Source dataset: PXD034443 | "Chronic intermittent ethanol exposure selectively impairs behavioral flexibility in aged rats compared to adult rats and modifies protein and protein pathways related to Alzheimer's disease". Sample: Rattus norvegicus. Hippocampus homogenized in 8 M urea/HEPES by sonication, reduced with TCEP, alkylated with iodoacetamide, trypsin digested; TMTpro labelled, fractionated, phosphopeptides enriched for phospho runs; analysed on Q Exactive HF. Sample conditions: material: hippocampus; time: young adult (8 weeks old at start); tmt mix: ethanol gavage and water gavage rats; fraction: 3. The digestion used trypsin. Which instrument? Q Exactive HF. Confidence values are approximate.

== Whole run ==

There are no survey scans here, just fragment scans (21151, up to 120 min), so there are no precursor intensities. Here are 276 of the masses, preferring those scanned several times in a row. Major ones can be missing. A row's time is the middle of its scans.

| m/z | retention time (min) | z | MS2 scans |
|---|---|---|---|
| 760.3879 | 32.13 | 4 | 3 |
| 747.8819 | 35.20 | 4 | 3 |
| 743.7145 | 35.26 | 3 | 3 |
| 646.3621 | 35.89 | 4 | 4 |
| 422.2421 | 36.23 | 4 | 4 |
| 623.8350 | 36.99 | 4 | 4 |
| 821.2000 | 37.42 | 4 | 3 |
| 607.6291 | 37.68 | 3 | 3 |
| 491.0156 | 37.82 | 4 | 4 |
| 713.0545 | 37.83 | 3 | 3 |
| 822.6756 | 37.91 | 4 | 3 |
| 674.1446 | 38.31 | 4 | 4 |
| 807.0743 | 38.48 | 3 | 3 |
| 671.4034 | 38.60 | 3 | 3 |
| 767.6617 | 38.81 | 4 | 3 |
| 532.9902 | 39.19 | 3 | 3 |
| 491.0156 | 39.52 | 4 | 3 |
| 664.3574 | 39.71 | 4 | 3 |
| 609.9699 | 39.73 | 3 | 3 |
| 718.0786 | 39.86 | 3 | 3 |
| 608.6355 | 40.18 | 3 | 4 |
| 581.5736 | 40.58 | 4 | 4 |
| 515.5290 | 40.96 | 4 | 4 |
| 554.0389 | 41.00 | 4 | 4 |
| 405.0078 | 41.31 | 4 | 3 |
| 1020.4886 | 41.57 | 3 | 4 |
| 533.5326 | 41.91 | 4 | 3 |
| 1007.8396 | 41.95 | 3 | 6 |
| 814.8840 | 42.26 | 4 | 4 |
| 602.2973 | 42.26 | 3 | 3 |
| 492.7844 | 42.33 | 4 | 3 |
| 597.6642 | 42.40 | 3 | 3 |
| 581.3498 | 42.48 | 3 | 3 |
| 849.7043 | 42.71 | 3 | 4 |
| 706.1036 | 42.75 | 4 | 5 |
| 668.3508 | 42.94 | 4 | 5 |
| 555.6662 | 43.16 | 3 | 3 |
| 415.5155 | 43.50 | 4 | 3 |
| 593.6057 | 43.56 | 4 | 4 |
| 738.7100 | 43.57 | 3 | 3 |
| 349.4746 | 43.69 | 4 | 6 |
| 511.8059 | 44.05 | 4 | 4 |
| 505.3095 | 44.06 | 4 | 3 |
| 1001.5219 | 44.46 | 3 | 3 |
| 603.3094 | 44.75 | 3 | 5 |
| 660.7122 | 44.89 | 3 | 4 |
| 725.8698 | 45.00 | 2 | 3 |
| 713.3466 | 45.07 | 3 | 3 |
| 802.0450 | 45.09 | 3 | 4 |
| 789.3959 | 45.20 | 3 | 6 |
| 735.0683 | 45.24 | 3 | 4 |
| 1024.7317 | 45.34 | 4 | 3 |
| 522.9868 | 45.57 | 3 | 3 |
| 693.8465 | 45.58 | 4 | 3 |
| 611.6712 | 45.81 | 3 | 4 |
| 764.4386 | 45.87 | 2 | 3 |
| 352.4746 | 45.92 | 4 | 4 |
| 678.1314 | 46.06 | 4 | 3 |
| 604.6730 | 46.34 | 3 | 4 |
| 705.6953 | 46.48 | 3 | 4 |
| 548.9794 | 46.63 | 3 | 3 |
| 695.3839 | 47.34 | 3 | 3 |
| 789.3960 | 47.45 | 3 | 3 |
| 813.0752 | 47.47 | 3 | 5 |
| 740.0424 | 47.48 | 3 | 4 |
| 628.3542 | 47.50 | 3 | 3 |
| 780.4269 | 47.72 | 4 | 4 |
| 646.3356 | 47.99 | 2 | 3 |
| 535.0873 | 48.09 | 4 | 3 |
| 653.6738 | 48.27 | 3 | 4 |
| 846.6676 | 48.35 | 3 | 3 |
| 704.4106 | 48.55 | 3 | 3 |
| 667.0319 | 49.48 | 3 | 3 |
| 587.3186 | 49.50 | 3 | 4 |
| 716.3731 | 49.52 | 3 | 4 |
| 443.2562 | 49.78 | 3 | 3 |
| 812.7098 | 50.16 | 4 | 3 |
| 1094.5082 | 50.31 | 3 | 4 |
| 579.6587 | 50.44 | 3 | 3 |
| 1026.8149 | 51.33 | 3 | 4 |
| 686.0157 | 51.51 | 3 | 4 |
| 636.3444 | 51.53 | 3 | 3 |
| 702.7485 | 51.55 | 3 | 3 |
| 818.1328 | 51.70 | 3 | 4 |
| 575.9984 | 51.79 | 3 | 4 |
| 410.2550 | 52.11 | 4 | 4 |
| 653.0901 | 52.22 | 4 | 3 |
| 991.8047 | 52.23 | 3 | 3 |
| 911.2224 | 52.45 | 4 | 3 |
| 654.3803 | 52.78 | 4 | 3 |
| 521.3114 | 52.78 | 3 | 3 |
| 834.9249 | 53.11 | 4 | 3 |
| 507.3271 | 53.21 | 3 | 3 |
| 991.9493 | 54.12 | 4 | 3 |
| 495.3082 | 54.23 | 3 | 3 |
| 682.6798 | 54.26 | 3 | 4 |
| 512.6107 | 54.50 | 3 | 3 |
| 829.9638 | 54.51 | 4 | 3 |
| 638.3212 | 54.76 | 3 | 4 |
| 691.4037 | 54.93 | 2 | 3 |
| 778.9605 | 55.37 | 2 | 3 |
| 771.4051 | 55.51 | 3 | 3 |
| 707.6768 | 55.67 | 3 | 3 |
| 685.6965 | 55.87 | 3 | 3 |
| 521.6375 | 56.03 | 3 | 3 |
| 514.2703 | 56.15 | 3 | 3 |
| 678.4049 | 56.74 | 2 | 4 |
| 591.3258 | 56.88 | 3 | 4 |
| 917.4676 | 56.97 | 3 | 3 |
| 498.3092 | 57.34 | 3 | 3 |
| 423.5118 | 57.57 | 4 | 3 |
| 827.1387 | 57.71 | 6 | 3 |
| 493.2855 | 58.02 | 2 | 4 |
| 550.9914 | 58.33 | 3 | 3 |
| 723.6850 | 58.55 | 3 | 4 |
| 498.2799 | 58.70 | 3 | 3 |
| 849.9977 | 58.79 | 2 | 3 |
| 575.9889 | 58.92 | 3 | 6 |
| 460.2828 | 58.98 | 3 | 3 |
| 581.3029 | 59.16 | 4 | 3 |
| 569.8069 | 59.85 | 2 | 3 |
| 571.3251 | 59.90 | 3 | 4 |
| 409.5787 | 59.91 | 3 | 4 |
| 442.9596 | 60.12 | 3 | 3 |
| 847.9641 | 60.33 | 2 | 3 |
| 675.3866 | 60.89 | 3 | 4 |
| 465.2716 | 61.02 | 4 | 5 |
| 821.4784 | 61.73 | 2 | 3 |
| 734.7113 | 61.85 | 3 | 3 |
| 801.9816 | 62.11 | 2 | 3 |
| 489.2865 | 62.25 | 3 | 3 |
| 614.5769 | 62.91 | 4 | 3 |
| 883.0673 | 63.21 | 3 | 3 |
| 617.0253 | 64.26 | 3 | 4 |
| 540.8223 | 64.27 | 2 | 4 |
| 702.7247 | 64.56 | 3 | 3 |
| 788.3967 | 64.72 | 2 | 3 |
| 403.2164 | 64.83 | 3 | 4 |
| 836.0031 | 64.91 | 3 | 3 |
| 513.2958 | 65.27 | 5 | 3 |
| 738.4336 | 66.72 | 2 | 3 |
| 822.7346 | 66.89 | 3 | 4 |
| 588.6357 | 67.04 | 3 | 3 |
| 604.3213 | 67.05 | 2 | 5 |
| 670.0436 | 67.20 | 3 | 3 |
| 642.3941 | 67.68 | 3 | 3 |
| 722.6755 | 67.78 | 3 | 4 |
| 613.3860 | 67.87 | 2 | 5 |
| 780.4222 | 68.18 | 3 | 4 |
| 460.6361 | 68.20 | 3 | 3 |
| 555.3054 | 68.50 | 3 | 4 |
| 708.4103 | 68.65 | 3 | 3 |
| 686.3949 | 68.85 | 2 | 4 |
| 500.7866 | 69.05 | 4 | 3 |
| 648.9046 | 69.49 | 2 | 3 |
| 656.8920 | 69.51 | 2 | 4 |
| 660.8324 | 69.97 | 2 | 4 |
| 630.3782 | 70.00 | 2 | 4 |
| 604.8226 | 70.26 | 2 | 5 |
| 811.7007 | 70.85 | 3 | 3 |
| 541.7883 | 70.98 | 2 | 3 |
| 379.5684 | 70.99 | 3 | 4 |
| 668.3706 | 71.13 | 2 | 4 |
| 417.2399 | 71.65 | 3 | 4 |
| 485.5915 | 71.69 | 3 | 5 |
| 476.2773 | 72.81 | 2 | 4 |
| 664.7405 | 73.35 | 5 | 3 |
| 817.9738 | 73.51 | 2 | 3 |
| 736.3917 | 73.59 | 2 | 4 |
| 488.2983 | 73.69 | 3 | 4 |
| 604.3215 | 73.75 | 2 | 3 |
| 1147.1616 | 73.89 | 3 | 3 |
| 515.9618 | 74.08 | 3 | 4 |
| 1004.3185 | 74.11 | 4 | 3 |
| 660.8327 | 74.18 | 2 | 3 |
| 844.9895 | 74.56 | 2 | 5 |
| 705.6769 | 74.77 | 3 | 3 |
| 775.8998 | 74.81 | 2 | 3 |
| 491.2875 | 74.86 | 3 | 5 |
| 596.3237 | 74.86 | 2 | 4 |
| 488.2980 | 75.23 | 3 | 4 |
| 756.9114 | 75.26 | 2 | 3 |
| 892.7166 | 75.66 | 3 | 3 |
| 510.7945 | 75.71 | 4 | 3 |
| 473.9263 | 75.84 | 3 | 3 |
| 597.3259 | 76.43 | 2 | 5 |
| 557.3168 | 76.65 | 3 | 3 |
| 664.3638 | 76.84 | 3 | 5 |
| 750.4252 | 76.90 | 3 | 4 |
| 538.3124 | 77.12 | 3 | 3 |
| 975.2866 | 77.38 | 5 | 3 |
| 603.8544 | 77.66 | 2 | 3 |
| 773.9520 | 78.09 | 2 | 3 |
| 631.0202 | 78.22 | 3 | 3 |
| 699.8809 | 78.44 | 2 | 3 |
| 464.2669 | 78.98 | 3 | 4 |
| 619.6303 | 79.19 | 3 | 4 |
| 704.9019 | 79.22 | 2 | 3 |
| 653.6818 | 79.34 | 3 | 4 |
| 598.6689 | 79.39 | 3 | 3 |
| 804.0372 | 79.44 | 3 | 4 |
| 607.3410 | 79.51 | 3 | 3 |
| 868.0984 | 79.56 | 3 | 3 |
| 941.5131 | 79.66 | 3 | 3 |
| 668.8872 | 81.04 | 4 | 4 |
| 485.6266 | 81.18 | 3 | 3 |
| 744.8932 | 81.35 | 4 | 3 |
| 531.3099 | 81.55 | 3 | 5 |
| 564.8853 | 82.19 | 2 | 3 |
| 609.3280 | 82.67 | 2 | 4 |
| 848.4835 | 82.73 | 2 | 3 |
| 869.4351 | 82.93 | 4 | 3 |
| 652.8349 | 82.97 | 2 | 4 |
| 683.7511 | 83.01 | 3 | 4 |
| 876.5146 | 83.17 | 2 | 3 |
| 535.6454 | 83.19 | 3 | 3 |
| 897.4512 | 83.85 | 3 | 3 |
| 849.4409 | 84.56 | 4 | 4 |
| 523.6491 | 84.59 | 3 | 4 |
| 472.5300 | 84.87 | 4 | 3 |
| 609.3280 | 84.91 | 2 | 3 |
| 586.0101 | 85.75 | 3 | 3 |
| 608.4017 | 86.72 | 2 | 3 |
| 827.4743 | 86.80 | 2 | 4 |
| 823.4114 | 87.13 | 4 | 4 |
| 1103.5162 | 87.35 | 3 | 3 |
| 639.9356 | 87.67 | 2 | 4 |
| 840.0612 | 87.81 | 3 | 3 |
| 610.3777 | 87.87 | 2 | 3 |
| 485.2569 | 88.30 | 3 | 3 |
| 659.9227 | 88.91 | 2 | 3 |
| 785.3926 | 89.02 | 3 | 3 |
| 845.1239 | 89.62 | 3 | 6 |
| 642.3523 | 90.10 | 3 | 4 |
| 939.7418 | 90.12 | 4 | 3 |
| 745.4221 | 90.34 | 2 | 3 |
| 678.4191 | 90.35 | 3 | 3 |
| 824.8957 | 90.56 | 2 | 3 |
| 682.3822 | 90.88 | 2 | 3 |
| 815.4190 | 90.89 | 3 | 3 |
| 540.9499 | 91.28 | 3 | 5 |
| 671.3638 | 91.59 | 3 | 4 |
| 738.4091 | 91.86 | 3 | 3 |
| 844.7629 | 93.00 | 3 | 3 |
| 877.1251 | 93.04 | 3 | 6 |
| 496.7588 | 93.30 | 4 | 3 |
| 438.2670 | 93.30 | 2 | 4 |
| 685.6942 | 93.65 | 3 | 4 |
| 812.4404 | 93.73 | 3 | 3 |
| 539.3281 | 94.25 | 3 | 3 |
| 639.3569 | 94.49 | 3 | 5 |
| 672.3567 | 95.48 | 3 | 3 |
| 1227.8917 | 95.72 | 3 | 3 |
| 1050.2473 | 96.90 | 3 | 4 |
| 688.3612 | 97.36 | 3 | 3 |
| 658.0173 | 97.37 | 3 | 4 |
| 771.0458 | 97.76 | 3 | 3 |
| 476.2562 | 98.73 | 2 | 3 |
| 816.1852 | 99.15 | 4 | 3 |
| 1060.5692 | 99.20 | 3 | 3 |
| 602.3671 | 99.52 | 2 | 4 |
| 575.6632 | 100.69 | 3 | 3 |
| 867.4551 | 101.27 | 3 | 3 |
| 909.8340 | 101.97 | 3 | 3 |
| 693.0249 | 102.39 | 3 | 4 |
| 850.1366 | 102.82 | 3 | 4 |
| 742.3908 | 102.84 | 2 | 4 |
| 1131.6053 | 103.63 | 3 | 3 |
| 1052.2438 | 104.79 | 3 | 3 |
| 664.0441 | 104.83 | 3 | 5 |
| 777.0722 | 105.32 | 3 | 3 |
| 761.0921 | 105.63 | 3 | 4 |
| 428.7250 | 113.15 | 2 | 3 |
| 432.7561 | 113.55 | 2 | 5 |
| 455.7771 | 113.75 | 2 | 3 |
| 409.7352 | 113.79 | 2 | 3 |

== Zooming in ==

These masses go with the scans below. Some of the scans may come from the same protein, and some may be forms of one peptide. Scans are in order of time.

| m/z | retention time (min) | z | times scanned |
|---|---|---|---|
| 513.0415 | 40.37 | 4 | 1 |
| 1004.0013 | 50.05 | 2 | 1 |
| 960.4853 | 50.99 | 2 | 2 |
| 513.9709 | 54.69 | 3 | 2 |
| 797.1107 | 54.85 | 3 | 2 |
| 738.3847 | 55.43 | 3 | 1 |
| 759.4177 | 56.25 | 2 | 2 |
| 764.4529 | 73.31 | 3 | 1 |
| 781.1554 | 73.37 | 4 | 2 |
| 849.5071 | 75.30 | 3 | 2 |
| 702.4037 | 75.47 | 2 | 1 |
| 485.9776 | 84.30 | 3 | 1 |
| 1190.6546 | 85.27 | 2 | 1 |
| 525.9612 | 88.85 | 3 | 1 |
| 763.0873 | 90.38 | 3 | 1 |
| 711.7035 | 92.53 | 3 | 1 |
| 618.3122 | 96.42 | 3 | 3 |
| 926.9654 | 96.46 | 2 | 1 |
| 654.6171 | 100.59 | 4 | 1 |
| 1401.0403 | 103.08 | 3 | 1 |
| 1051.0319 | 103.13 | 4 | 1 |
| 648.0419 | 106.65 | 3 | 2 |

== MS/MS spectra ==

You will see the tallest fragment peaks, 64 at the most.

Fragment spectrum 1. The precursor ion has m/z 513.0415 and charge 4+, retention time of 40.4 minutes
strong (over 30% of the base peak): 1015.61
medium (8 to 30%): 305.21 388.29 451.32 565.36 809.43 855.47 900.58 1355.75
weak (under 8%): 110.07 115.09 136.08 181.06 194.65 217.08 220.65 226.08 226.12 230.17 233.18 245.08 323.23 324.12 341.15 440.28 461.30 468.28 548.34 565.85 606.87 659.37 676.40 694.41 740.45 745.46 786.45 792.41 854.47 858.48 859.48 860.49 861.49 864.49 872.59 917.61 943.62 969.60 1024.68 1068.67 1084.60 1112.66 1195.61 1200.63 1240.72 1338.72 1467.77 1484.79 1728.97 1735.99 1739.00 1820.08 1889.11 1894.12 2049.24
Peak identities:
- y1, 451.32
- y2, 565.36
- y3, 694.41
- y4, 809.43
- b1, 468.28
- b2, 900.58
- b3, 1015.61
- b4, 1112.66
- b5, 1240.72
- b6, 1355.75
- b7, 1484.79
- y2-NH3, 548.34
- y3-H2O, 676.40
- y4-NH3, 792.41
- b6-NH3, 1338.72
- b7-NH3, 1467.77
- a1, 440.28
- a2, 872.59
- internal DE-CO, 217.08
- internal PQ, 226.12
- internal DE, 245.08
- internal DPQ, 341.15
- imm Y, 136.08
- tag ion, 305.21
Proposed peptides: {"[+304.2071]-YK[+304.2071]DPQDENK[+304.2071]": "99%"}

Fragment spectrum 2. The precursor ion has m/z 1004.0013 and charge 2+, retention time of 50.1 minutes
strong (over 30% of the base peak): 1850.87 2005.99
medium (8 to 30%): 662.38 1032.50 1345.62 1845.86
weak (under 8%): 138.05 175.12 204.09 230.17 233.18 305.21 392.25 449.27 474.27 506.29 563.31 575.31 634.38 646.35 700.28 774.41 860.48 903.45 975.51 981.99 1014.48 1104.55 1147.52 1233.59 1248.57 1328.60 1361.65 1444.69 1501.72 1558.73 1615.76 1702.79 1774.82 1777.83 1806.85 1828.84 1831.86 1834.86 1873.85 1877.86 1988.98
Peak identities:
- y1, 175.12
- y4, 474.27
- y5, 575.31
- y6, 646.35
- y7, 774.41
- y8, 903.45
- y9, 1032.50
- y10, 1147.52
- y11, 1248.57
- y12, 1345.62
- y13, 1444.69
- y14, 1501.72
- y15, 1558.73
- y16, 1615.76
- b1, 392.25
- b2, 449.27
- b3, 506.29
- b4, 563.31
- b5, 662.38
- b7, 860.48
- b8, 975.51
- b9, 1104.55
- b10, 1233.59
- b11, 1361.65
- y9-H2O, 1014.48
- y12-NH3, 1328.60
- a5, 634.38
- internal PTDEEQ, 700.28
- tag ion, 305.21
Proposed peptides: {"[+304.2071]-SGGGVPTDEEQATGLER": "99%"}

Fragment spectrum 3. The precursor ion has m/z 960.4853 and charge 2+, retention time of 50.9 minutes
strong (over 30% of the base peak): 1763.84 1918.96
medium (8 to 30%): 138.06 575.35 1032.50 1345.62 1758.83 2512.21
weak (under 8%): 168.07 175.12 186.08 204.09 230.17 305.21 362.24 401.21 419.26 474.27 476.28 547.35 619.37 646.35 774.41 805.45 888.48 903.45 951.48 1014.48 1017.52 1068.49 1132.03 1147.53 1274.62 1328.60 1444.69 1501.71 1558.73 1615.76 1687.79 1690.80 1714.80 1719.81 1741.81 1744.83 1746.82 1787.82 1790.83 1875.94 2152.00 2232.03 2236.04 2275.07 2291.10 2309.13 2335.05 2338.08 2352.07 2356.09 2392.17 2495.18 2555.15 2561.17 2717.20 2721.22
Compared with scan 2, the neutral mass is about 87.03 Da lighter. Recurring here: scan 2's y7, y8, y9, y10, y12, y13, y14 and y15. Moved by the same mass: that scan's b2 to 362.24 (b1 here), b3 to 419.26 (b2 here), b4 to 476.28 (b3 here), b5 to 575.35 (b4 here), b8 to 888.48 (b7 here).
Peak identities:
- y1, 175.12
- y4, 474.27
- y6, 646.35
- y7, 774.41
- y8, 903.45
- y9, 1032.50
- y10, 1147.53
- y12, 1345.62
- y13, 1444.69
- y14, 1501.71
- y15, 1558.73
- b1, 362.24
- b2, 419.26
- b3, 476.28
- b4, 575.35
- b7, 888.48
- b8, 1017.52
- b10, 1274.62
- y9-H2O, 1014.48
- y12-NH3, 1328.60
- a4, 547.35
- parent-H2O^2+, 951.48
- tag ion, 305.21
Proposed peptides: {"[+304.2071]-GGGVPTDEEQATGLER": "99%"}

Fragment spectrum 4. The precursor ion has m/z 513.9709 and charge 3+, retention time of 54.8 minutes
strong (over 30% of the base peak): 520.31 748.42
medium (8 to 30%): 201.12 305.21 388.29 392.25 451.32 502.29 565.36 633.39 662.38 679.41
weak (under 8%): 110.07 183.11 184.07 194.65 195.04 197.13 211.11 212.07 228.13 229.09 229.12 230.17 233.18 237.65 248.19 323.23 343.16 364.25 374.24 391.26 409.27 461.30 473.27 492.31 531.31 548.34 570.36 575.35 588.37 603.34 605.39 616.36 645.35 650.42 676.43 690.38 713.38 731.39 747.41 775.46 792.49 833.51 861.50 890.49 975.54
Peak identities:
- y1, 451.32
- y2, 565.36
- y3, 679.41
- y4, 792.49
- b1, 392.25
- b2, 520.31
- b3, 633.39
- b4, 748.42
- b5, 861.50
- b6, 975.54
- y2-NH3, 548.34
- y3-NH3, 662.38
- y4-NH3, 775.46
- y5-NH3, 890.49
- b2-H2O, 502.29
- b3-NH3, 616.36
- b4-NH3, 731.39
- a1, 364.25
- a2, 492.31
- a3, 605.39
- a5, 833.51
- internal LD-CO, 201.12
- internal IN, 228.13
- internal NN, 229.09
- internal LD, 229.12
- internal DIN, 343.16
- tag ion, 305.21
Proposed peptides: {"[+304.2071]-SQLDINNK[+304.2071]": "99%"}

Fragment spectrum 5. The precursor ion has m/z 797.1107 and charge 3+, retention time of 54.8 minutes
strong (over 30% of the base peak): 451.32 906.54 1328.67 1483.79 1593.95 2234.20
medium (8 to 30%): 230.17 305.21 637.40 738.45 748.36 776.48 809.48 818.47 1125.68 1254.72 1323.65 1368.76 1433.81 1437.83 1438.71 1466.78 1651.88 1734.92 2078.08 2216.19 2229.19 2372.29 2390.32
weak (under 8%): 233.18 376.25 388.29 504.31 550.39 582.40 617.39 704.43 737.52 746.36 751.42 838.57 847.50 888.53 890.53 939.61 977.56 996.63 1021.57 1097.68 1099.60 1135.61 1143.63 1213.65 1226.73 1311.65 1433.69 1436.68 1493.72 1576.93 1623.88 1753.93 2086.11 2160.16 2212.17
Peak identities:
- y1, 451.32
- y2, 637.40
- y3, 738.45
- y4, 809.48
- y5, 906.54
- y6, 1021.57
- y7, 1135.61
- b1, 737.52
- b2, 838.57
- b3, 939.61
- b4, 996.63
- b5, 1125.68
- b6, 1254.72
- b7, 1368.76
- b8, 1483.79
- b10, 1651.88
- y5-H2O, 888.53
- y10-NH3, 1433.69
- b8-NH3, 1466.78
- b11-H2O, 1734.92
- a5, 1097.68
- a6, 1226.73
- a10, 1623.88
- tag ion, 305.21
Proposed peptides: {"[+304.2071]-K[+304.2071]TTGEENDPATWK[+304.2071]": "99%"}

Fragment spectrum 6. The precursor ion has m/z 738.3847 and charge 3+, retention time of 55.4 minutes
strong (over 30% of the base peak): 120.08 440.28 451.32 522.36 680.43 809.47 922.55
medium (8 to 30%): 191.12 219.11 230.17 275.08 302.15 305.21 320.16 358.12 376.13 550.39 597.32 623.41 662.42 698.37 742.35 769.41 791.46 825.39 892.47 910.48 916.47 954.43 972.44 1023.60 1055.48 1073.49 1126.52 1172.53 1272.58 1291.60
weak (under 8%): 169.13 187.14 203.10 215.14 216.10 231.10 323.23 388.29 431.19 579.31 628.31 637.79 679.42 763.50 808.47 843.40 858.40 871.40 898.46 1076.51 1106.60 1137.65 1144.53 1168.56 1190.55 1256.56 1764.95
Peak identities:
- y1, 451.32
- y2, 522.36
- y3, 623.41
- y4, 680.43
- y5, 809.47
- y6, 922.55
- y7, 1023.60
- y8, 1137.65
- b5, 916.47
- b6, 1076.51
- b7, 1190.55
- b8, 1291.60
- y4-H2O, 662.42
- y5-H2O, 791.46
- b5-H2O, 898.46
- b7-H2O, 1172.53
- internal TI-CO, 187.14
- internal TE-CO, 203.10
- internal TI, 215.14
- internal NT, 216.10
- internal TE, 231.10
- internal C[+57.0215]N, 275.08
- internal C[+57.0215]NT-H2O, 358.12
- internal C[+57.0215]NT, 376.13
- imm F, 120.08
- tag ion, 305.21
Proposed peptides: {"[+304.2071]-FATEYC[+57.0215]NTIEGTAK[+304.2071]": "99%"}

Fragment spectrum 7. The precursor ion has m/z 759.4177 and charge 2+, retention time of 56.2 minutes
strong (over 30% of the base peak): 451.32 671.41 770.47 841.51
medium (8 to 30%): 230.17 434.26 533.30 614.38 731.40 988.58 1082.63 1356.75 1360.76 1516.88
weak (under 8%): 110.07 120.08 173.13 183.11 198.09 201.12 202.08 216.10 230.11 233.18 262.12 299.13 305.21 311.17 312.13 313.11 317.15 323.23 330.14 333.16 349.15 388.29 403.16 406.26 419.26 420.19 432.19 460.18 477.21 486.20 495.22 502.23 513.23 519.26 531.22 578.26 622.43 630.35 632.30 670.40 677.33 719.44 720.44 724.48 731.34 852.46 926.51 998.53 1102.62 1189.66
Peak identities:
- y1, 451.32
- y2, 614.38
- y3, 671.41
- y4, 770.47
- y5, 841.51
- y6, 988.58
- y7, 1102.62
- y8, 1189.66
- b2, 201.12
- b6, 677.33
- b2-H2O, 183.11
- b3-H2O, 311.17
- b5-NH3, 513.23
- b7-NH3, 731.34
- a2, 173.13
- internal QS-H2O, 198.09
- internal SN, 202.08
- internal QS, 216.10
- internal TQ, 230.11
- internal NF, 262.12
- internal TQS-H2O, 299.13
- internal QSN-H2O, 312.13
- internal TQS, 317.15
- internal QSN, 330.14
- internal NFA, 333.16
- internal SNF, 349.15
- internal SNFA, 420.19
- internal QSNF, 477.21
- imm F, 120.08
- tag ion, 305.21
Proposed peptides: {"VTQSNFAVGYK[+304.2071]": "99%"}

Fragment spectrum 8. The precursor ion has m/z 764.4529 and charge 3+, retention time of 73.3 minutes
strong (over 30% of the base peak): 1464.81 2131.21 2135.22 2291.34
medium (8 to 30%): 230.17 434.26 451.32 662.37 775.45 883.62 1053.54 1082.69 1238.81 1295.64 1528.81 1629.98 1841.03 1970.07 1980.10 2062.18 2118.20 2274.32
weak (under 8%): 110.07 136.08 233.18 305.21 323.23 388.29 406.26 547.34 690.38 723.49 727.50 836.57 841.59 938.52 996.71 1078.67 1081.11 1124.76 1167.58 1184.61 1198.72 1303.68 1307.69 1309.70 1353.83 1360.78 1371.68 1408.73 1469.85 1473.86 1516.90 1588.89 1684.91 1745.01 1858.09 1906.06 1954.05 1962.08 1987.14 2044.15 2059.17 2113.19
Peak identities:
- y1, 451.32
- y2, 883.62
- y3, 996.71
- y4, 1124.76
- y5, 1238.81
- y6, 1353.83
- y7, 1516.90
- y8, 1629.98
- y9, 1745.01
- y10, 1858.09
- b1, 434.26
- b2, 547.34
- b3, 662.37
- b4, 775.45
- b5, 938.52
- b6, 1053.54
- b7, 1167.58
- b8, 1295.64
- b9, 1408.73
- b10, 1841.03
- a1, 406.26
- parent, 2291.34
- imm Y, 136.08
- tag ion, 305.21
Proposed peptides: {"[+304.2071]-ELDLYDNQIK[+304.2071]K[+304.2071]": "99%"}

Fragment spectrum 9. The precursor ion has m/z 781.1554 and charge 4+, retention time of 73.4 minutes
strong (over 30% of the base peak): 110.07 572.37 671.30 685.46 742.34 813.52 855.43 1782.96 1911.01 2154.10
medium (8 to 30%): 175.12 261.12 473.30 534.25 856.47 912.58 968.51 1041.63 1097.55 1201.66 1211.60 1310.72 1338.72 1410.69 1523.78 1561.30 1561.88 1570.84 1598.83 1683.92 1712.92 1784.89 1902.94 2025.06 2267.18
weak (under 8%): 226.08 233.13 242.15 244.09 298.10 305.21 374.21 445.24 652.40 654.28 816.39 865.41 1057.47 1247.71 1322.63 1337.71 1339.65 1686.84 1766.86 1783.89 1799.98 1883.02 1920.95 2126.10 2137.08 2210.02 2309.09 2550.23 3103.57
Peak identities:
- y1, 175.12
- y4, 534.25
- y5, 671.30
- y6, 742.34
- y7, 855.43
- y8, 968.51
- y9, 1097.55
- y10, 1211.60
- y11, 1339.65
- y12, 1410.69
- y13, 1523.78
- y14, 1686.84
- y15, 1783.89
- y16, 1920.95
- y18, 2210.02
- y19, 2309.09
- y21, 2550.23
- b2, 473.30
- b3, 572.37
- b4, 685.46
- b5, 813.52
- b6, 912.58
- b7, 1041.63
- b8, 1201.66
- b9, 1338.72
- b11, 1598.83
- b12^2+, 856.47
- b13, 1782.96
- b14, 1911.01
- b15, 2025.06
- b16, 2154.10
- b17, 2267.18
- y5-NH3, 654.28
- y11-NH3, 1322.63
- y15-NH3, 1766.86
- y16-H2O, 1902.94
- b16-NH3, 2137.08
- a9, 1310.72
- a11, 1570.84
- a14, 1883.02
- a16, 2126.10
- parent^2+, 1561.30
- internal NE-H2O, 226.08
- internal PY-CO, 233.13
- internal LQ, 242.15
- internal NE, 244.09
- internal PY, 261.12
- internal C[+57.0215]H, 298.10
- internal PYL, 374.21
- internal PYLA, 445.24
- imm H, 110.07
- tag ion, 305.21
Proposed peptides: {"[+304.2071]-PAVLQVEC[+57.0215]HPYLAQNELIAHC[+57.0215]QAR": "99%"}

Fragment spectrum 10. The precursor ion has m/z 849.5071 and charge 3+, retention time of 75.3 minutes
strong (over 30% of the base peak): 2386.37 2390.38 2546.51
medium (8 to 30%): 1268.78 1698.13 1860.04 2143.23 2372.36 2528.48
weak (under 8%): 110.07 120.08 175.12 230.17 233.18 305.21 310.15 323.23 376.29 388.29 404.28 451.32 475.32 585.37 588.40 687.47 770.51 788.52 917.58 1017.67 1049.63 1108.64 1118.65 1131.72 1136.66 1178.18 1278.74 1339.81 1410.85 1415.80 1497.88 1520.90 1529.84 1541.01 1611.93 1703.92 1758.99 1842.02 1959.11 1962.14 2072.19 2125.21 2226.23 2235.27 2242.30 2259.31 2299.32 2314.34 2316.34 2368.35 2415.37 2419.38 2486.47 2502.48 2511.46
Peak identities:
- y1, 175.12
- y5, 585.37
- y6, 1017.67
- y7, 1131.72
- y8, 1268.78
- y9, 1339.81
- y10, 1410.85
- y11, 1497.88
- y12, 1611.93
- y13, 1758.99
- y14, 1860.04
- y15, 1959.11
- y16, 2072.19
- y17, 2143.23
- b1, 404.28
- b2, 475.32
- b3, 588.40
- b4, 687.47
- b5, 788.52
- b7, 1049.63
- b8, 1136.66
- b10, 1278.74
- b11, 1415.80
- b12, 1529.84
- b13, 1962.14
- b16, 2259.31
- y14-H2O, 1842.02
- y17-H2O, 2125.21
- b5-H2O, 770.51
- b6-H2O, 917.58
- b8-H2O, 1118.65
- b16-NH3, 2242.30
- b17-NH3^2+, 1178.18
- a1, 376.29
- parent, 2546.51
- imm H, 110.07
- imm F, 120.08
- tag ion, 305.21
Proposed peptides: {"[+304.2071]-VALVTFNSAAHNK[+304.2071]PSLIR": "99%"}

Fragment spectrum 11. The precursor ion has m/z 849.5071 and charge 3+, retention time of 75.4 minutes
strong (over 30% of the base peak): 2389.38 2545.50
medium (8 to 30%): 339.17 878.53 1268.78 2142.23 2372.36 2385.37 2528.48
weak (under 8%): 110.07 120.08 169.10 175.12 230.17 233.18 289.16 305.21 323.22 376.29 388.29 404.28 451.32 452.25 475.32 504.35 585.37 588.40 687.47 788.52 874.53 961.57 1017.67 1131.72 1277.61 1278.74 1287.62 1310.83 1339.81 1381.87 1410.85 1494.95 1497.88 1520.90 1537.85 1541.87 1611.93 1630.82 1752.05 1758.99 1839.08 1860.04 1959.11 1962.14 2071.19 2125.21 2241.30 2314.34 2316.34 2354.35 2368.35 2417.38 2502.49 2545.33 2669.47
The same precursor as scan 10 and at about the same time. Shared peaks include that scan's y8, y9, y10, y11, y12, y13, y14 and y15.
Peak identities:
- y1, 175.12
- y5, 585.37
- y6, 1017.67
- y7, 1131.72
- y8, 1268.78
- y9, 1339.81
- y10, 1410.85
- y11, 1497.88
- y12, 1611.93
- y13, 1758.99
- y14, 1860.04
- y15, 1959.11
- b1, 404.28
- b2, 475.32
- b3, 588.40
- b4, 687.47
- b5, 788.52
- b10, 1278.74
- b13, 1962.14
- y17-H2O, 2125.21
- b16-H2O, 2241.30
- a1, 376.29
- imm H, 110.07
- imm F, 120.08
- tag ion, 305.21
Proposed peptides: {"[+304.2071]-VALVTFNSAAHNK[+304.2071]PSLIR": "99%"}

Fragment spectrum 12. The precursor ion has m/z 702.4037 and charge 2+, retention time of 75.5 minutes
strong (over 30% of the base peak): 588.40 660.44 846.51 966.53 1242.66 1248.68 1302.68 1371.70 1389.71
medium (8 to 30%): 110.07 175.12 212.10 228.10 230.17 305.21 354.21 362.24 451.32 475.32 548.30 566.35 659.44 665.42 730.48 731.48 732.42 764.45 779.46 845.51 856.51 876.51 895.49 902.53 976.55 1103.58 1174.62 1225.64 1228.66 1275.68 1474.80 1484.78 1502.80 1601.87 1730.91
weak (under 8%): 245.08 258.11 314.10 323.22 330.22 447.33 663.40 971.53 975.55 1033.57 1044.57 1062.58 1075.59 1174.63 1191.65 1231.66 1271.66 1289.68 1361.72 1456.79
Peak identities:
- y1, 175.12
- y8, 856.51
- y9, 971.53
- b2, 548.30
- b4, 732.42
- b5, 845.51
- b6, 902.53
- b7, 1033.57
- y3-NH3, 354.21
- tag ion, 305.21
Proposed peptides: {"[+304.2071]-QDLALGMPVR": "90%"}

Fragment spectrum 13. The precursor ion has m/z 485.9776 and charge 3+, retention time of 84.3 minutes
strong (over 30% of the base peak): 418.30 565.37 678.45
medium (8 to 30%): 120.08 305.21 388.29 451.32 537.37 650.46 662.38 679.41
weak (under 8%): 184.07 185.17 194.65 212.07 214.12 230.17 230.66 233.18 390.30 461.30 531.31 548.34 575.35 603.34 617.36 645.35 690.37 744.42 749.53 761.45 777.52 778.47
Peak identities:
- y1, 451.32
- y3, 679.41
- y4, 778.47
- b1, 418.30
- b2, 565.37
- b3, 678.45
- b4, 777.52
- y2-NH3, 548.34
- y3-NH3, 662.38
- y4-NH3, 761.45
- a1, 390.30
- a2, 537.37
- a3, 650.46
- a4, 749.53
- internal VN, 214.12
- imm F, 120.08
- tag ion, 305.21
Proposed peptides: {"[+304.2071]-LFLVNNK[+304.2071]": "99%"}

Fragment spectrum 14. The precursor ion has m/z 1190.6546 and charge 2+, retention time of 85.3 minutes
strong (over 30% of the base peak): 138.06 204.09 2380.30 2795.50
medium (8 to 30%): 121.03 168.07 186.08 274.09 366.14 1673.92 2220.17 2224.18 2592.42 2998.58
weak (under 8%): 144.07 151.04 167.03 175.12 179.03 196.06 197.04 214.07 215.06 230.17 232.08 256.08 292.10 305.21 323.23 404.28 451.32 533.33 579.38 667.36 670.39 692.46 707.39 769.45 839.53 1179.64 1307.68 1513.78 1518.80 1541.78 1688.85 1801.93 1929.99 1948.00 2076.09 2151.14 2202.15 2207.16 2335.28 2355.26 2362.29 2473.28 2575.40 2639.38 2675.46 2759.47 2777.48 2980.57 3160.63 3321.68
Peak identities:
- y1, 451.32
- y2, 579.38
- y3, 692.46
- y4, 839.53
- y11, 1673.92
- b4, 707.39
- b9, 1307.68
- b11, 1541.78
- b12, 1688.85
- b13, 1801.93
- b14, 1929.99
- a11, 1513.78
- parent, 2380.30
- tag ion, 305.21
Proposed peptides: {"[+304.2071]-SVTDSIRDEYAFLQK[+304.2071]": "90%"}

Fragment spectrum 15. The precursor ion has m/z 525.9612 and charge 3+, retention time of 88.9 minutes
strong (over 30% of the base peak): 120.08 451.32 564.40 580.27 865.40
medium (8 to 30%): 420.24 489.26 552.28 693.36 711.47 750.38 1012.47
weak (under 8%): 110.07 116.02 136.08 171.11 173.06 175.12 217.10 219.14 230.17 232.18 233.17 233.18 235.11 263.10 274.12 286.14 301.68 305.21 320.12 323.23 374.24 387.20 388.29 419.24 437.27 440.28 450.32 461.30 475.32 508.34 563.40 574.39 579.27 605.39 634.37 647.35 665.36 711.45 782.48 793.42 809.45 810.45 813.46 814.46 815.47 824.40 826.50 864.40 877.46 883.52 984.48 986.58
Peak identities:
- y1, 451.32
- y2, 564.40
- y3, 711.47
- y4, 826.50
- y5, 883.52
- b1, 420.24
- b2, 580.27
- b3, 693.36
- b4, 750.38
- b5, 865.40
- b6, 1012.47
- a2, 552.28
- a3, 665.36
- a6, 984.48
- internal IG, 171.11
- internal GD, 173.06
- internal DF-CO, 235.11
- internal DF, 263.10
- internal IGD, 286.14
- internal GDF, 320.12
- imm F, 120.08
- tag ion, 305.21
Proposed peptides: {"[+304.2071]-N[+0.9840]C[+57.0215]IGDFLK[+304.2071]": "99%"}

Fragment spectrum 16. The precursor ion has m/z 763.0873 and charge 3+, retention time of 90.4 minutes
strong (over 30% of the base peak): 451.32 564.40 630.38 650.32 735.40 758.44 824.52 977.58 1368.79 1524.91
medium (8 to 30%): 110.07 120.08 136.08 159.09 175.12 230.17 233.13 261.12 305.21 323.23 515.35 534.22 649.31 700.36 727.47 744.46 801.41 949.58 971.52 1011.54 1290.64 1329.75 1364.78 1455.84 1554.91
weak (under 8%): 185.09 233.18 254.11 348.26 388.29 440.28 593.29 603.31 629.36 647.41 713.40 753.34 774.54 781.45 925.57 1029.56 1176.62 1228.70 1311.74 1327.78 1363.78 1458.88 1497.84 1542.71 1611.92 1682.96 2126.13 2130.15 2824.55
Peak identities:
- y1, 451.32
- y2, 564.40
- y3, 727.47
- y4, 824.52
- y5, 925.57
- b2, 515.35
- b3, 630.38
- b4, 758.44
- b7, 1029.56
- b8, 1176.62
- b7-H2O, 1011.54
- internal PSSFD, 534.22
- imm F, 120.08
- imm Y, 136.08
- tag ion, 305.21
Proposed peptides: {"[+304.2071]-PLDQPSSFDATPYIK[+304.2071]": "99%"}

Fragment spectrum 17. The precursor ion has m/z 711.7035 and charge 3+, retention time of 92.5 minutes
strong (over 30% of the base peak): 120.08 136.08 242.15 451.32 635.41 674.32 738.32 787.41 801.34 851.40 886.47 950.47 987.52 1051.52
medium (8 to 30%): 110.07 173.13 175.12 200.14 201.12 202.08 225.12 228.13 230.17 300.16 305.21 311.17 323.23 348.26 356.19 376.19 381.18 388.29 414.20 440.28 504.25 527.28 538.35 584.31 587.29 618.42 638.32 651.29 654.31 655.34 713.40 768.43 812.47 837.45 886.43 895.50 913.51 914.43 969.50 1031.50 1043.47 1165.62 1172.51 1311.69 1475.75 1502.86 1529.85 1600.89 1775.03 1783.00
Peak identities:
- y1, 175.12
- y3, 376.19
- y4, 504.25
- y5, 651.29
- y6, 738.32
- y7, 851.40
- y8, 950.47
- y9, 1051.52
- b2, 242.15
- b3, 356.19
- b5, 584.31
- b6, 655.34
- b7, 768.43
- b9, 969.50
- y5-CH4SO, 587.29
- y6-CH4SO, 674.32
- y7-CH4SO, 787.41
- y8-CH4SO, 886.47
- y9-CH4SO, 987.52
- b2-NH3, 225.12
- b6-NH3, 638.32
- b8-H2O, 837.45
- b11-H2O, 1165.62
- internal LDA, 300.16
- internal NLDA, 414.20
Proposed peptides: {"LQNLDALSNLTVLSM[+15.9949]QSNR": "99%"}

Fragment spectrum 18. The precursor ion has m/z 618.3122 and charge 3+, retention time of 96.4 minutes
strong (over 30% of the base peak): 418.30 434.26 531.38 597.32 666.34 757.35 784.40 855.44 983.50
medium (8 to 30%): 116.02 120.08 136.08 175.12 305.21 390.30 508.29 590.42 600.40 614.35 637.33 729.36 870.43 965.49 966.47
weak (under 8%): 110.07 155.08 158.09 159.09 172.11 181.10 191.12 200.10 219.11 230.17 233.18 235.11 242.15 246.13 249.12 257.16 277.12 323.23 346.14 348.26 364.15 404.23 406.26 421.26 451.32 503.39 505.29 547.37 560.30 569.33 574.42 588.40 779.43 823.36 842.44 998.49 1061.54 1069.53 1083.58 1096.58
Peak identities:
- y1, 175.12
- y3, 421.26
- y4, 508.29
- y5, 637.33
- y6, 784.40
- y7, 855.44
- y8, 983.50
- y9, 1096.58
- b1, 434.26
- b2, 597.32
- b3, 757.35
- b4, 870.43
- b5, 998.49
- b6, 1069.53
- y1-NH3, 158.09
- y2-NH3, 257.16
- y3-NH3, 404.23
- y8-H2O, 965.49
- y8-NH3, 966.47
- a1, 406.26
- a2, 569.33
- a3, 729.36
- a4, 842.44
- internal QA-CO, 172.11
- internal AF-CO, 191.12
- internal QA, 200.10
- internal AF, 219.11
- internal SF, 235.11
- internal IQ, 242.15
- internal FE-CO, 249.12
- internal FE, 277.12
- internal FES-H2O, 346.14
- internal FES, 364.15
- imm F, 120.08
- imm Y, 136.08
- tag ion, 305.21
Proposed peptides: {"[+304.2071]-EYC[+57.0215]IQAFESFVR": "99%"}

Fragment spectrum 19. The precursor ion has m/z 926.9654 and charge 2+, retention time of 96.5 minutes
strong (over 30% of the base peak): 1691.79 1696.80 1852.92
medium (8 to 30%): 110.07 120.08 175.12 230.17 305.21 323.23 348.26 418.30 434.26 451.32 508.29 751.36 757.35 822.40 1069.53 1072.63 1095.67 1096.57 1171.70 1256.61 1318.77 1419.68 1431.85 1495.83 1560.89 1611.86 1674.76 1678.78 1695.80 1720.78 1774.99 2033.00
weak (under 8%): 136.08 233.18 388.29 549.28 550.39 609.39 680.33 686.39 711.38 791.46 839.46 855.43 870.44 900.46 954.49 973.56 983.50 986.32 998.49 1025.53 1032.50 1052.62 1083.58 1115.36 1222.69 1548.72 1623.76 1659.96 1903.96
Same neutral mass as scan 18, in a different charge state and at about the same time. The peaks in common include that scan's b4, b5, b6, y1, y4, y7, y8 and y9.
Peak identities:
- y1, 175.12
- y4, 508.29
- y7, 855.43
- y8, 983.50
- y9, 1096.57
- y10, 1256.61
- y11, 1419.68
- b1, 434.26
- b3, 757.35
- b4, 870.44
- b5, 998.49
- b6, 1069.53
- parent, 1852.92
- imm F, 120.08
- imm Y, 136.08
- tag ion, 305.21
Proposed peptides: {"[+304.2071]-EYC[+57.0215]IQAFESFVR": "99%"}

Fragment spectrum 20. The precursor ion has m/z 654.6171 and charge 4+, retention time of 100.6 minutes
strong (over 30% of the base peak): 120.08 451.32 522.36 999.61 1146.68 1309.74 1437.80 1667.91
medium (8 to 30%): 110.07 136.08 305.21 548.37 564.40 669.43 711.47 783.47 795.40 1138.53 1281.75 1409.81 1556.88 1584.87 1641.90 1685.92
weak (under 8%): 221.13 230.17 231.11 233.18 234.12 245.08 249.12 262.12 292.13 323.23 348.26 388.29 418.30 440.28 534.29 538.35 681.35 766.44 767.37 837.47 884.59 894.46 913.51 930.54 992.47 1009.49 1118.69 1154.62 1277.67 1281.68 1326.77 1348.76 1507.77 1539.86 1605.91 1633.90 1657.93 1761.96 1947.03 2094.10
Peak identities:
- y1, 451.32
- y2, 522.36
- y3, 669.43
- y4, 783.47
- y5, 930.54
- b2, 884.59
- b3, 999.61
- b4, 1146.68
- b5, 1309.74
- b6, 1437.80
- b7, 1584.87
- b8, 1685.92
- b10, 1947.03
- b11, 2094.10
- y4-NH3, 766.44
- y5-NH3, 913.51
- b8-H2O, 1667.91
- a4, 1118.69
- a5, 1281.75
- a6, 1409.81
- a7, 1556.88
- a8, 1657.93
- internal FT-CO, 221.13
- internal FT-H2O, 231.11
- internal FN-CO, 234.12
- internal FT, 249.12
- internal FN, 262.12
- internal YQ, 292.13
- imm F, 120.08
- imm Y, 136.08
- tag ion, 305.21
Proposed peptides: {"[+304.2071]-FK[+304.2071]DFYQFTFNFAK[+304.2071]": "99%"}

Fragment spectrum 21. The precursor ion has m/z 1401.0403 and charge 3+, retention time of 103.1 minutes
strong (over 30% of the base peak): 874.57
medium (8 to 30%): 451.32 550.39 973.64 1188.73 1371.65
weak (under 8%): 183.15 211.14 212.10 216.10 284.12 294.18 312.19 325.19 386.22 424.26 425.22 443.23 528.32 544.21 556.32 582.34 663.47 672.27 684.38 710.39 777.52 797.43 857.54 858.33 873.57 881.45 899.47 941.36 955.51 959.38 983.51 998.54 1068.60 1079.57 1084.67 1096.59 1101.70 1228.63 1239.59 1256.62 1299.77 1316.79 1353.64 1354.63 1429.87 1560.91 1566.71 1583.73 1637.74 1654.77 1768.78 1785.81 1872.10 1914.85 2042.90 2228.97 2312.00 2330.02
Peak identities:
- y1, 451.32
- y2, 550.39
- y3, 663.47
- y4, 777.52
- y5, 874.57
- y6, 973.64
- y7, 1101.70
- y8, 1188.73
- y9, 1316.79
- y10, 1429.87
- y11, 1560.91
- y14, 1872.10
- b3, 386.22
- b5, 582.34
- b6, 710.39
- b7, 797.43
- b8, 983.51
- b9, 1096.59
- b10, 1256.62
- b11, 1371.65
- b13, 1583.73
- b14, 1654.77
- b15, 1785.81
- b16, 1914.85
- b17, 2042.90
- b19, 2228.97
- b20, 2330.02
- y5-NH3, 857.54
- y7-NH3, 1084.67
- y9-NH3, 1299.77
- b2-H2O, 212.10
- b9-NH3, 1079.57
- b10-NH3, 1239.59
- b11-H2O, 1353.64
- b11-NH3, 1354.63
- b13-NH3, 1566.71
- b14-NH3, 1637.74
- b15-NH3, 1768.78
- b20-H2O, 2312.00
- a8, 955.51
- a9, 1068.60
- a10, 1228.63
- internal PL-CO, 183.15
- internal PL, 211.14
- internal QS, 216.10
- internal PDA, 284.12
- internal TPL-H2O, 294.18
- internal TPL, 312.19
- internal PVQ, 325.19
- internal VPNI, 424.26
- internal PLTM, 443.23
- internal PDAME, 544.21
- internal PLTML, 556.32
- internal PDAMEQ, 672.27
- internal PLTMLQ, 684.38
Proposed peptides: {"QTRPVQSWLC[+57.0215]DPDAMEQGETPLTMLQSQVPNIVK[+304.2071]": "99%"}

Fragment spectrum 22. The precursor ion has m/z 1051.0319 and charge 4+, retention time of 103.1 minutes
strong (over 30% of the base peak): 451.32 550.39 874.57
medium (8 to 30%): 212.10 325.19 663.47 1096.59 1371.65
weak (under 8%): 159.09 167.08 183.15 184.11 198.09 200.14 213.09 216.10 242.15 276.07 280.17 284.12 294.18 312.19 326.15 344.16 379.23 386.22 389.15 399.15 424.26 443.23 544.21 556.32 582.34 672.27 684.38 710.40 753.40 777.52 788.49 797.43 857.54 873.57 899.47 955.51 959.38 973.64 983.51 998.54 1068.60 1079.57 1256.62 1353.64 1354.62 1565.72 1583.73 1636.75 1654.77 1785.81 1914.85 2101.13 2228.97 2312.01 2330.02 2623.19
The same neutral mass as scan 21, in a different charge state and at about the same time. The peaks in common include that scan's b19, b20, y1, y2, y3, y4, y5 and y6.
Peak identities:
- y1, 451.32
- y2, 550.39
- y3, 663.47
- y4, 777.52
- y5, 874.57
- y6, 973.64
- b3, 386.22
- b5, 582.34
- b6, 710.40
- b7, 797.43
- b8, 983.51
- b9, 1096.59
- b10, 1256.62
- b11, 1371.65
- b13, 1583.73
- b14, 1654.77
- b15, 1785.81
- b16, 1914.85
- b19, 2228.97
- b20, 2330.02
- y5-NH3, 857.54
- b2-H2O, 212.10
- b2-NH3, 213.09
- b9-NH3, 1079.57
- b11-H2O, 1353.64
- b11-NH3, 1354.62
- b13-H2O, 1565.72
- b14-H2O, 1636.75
- b20-H2O, 2312.01
- b23-H2O, 2623.19
- a8, 955.51
- a9, 1068.60
- internal QS-H2O, 198.09
- internal QS, 216.10
- internal LQ, 242.15
- internal C[+57.0215]D, 276.07
- internal PDA, 284.12
- internal TPL-H2O, 294.18
- internal TPL, 312.19
- internal PVQ, 325.19
- internal QSQ-H2O, 326.15
- internal QSQ, 344.16
- internal LC[+57.0215]D, 389.15
- internal DPDA, 399.15
- internal VPNI, 424.26
- internal PLTM, 443.23
- internal PDAME, 544.21
- internal PLTML, 556.32
- internal PDAMEQ, 672.27
- internal PLTMLQ, 684.38
- imm W, 159.09
Proposed peptides: {"QTRPVQSWLC[+57.0215]DPDAMEQGETPLTMLQSQVPNIVK[+304.2071]": "99%"}

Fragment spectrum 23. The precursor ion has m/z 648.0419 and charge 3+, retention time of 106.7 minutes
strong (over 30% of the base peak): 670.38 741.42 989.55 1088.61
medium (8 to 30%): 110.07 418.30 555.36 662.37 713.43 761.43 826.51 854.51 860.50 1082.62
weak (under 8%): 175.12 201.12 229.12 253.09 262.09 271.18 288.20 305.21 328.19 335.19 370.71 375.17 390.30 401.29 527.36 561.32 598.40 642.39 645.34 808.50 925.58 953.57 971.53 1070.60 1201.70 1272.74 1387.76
Peak identities:
- y1, 175.12
- y2, 288.20
- y3, 401.29
- y4, 561.32
- y5, 662.37
- y6, 761.43
- y7, 860.50
- y8, 989.55
- y9, 1088.61
- y10, 1201.70
- y11, 1272.74
- y12, 1387.76
- b1, 418.30
- b2, 555.36
- b3, 670.38
- b4, 741.42
- b5, 854.51
- b6, 953.57
- b7, 1082.62
- y2-NH3, 271.18
- y5-NH3, 645.34
- y8-H2O, 971.53
- y9-H2O, 1070.60
- a1, 390.30
- a2, 527.36
- a3, 642.39
- a4, 713.43
- a5, 826.51
- a6, 925.58
- internal VT, 201.12
- internal VE, 229.12
- internal HD, 253.09
- internal TC[+57.0215], 262.09
- internal VEV, 328.19
- internal TC[+57.0215]L, 375.17
- imm H, 110.07
- tag ion, 305.21
Proposed peptides: {"[+304.2071]-LHDAIVEVVTC[+57.0215]LLR": "99%"}

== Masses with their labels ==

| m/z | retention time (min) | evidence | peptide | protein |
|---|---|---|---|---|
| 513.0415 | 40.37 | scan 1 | [+304.2071]-YK[+304.2071]DPQDENK[+304.2071] | Dcun1d1 |
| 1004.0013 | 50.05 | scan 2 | [+304.2071]-SGGGVPTDEEQATGLER | Cox5b |
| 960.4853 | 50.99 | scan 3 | [+304.2071]-GGGVPTDEEQATGLER | Cox5b |
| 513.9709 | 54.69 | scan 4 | [+304.2071]-SQLDINNK[+304.2071] | Dnm1l |
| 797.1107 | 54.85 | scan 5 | [+304.2071]-K[+304.2071]TTGEENDPATWK[+304.2071] | Dnm1l |
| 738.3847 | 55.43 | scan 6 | [+304.2071]-FATEYC[+57.0215]NTIEGTAK[+304.2071] | Dnm1l |
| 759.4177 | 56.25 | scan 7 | VTQSNFAVGYK[+304.2071] | Vdac1 |
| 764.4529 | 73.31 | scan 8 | [+304.2071]-ELDLYDNQIK[+304.2071]K[+304.2071] | Ppp1r7 |
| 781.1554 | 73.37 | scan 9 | [+304.2071]-PAVLQVEC[+57.0215]HPYLAQNELIAHC[+57.0215]QAR | Akr1a1 |
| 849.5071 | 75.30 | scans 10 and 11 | [+304.2071]-VALVTFNSAAHNK[+304.2071]PSLIR | Cand1 |
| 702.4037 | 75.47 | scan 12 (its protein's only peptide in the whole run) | [+304.2071]-QDLALGMPVR | Zyg11b (rests on one peptide) |
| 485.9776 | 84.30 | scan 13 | [+304.2071]-LFLVNNK[+304.2071] | Ppp1r7 |
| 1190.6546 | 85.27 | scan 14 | [+304.2071]-SVTDSIRDEYAFLQK[+304.2071] | Dnm1l |
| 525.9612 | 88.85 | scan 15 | [+304.2071]-N[+0.9840]C[+57.0215]IGDFLK[+304.2071] | Cand1 |
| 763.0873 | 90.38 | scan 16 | [+304.2071]-PLDQPSSFDATPYIK[+304.2071] | Cand1 |
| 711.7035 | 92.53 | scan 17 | LQNLDALSNLTVLSM[+15.9949]QSNR | Ppp1r7 |
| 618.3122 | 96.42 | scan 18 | [+304.2071]-EYC[+57.0215]IQAFESFVR | Cand1 |
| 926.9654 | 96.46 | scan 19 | [+304.2071]-EYC[+57.0215]IQAFESFVR | Cand1 |
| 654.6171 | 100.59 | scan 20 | [+304.2071]-FK[+304.2071]DFYQFTFNFAK[+304.2071] | Dcun1d1 |
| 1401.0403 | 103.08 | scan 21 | QTRPVQSWLC[+57.0215]DPDAMEQGETPLTMLQSQVPNIVK[+304.2071] | Cand1 |
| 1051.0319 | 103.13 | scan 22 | QTRPVQSWLC[+57.0215]DPDAMEQGETPLTMLQSQVPNIVK[+304.2071] | Cand1 |
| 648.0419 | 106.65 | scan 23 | [+304.2071]-LHDAIVEVVTC[+57.0215]LLR | Dnm1l |

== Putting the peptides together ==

- Scans 1 and 20: 2 peptides of DCN1-like protein (Dcun1d1, A0A8I5ZYZ4). These scans cover residues 87-95 and 169-181 of its 274 residues.
- Scans 2 and 3: 2 peptides of Cytochrome c oxidase subunit 5B, mitochondrial (Cox5b, P12075). These scans cover residues 33-49 of its 129 residues.
- Scans 4, 5, 6, 14 and 23: 5 peptides of Dynamin-1-like protein (Dnm1l, O35303). These scans cover residues 77-89, 261-268, 270-284, 353-366 and 473-486 of its 755 residues.
- Scans 8, 13 and 17: 3 peptides of Protein phosphatase 1 regulatory subunit 7 (Ppp1r7, Q5HZV9). These scans cover residues 124-134, 169-175 and 223-241 of its 360 residues.
- Scans 10, 11, 15, 16, 18, 19, 21 and 22: 5 peptides of Cullin-associated NEDD8-dissociated protein 1 (Cand1, P97536). These scans cover residues 273-284, 404-437, 552-566, 1006-1013 and 1025-1042 of its 1230 residues.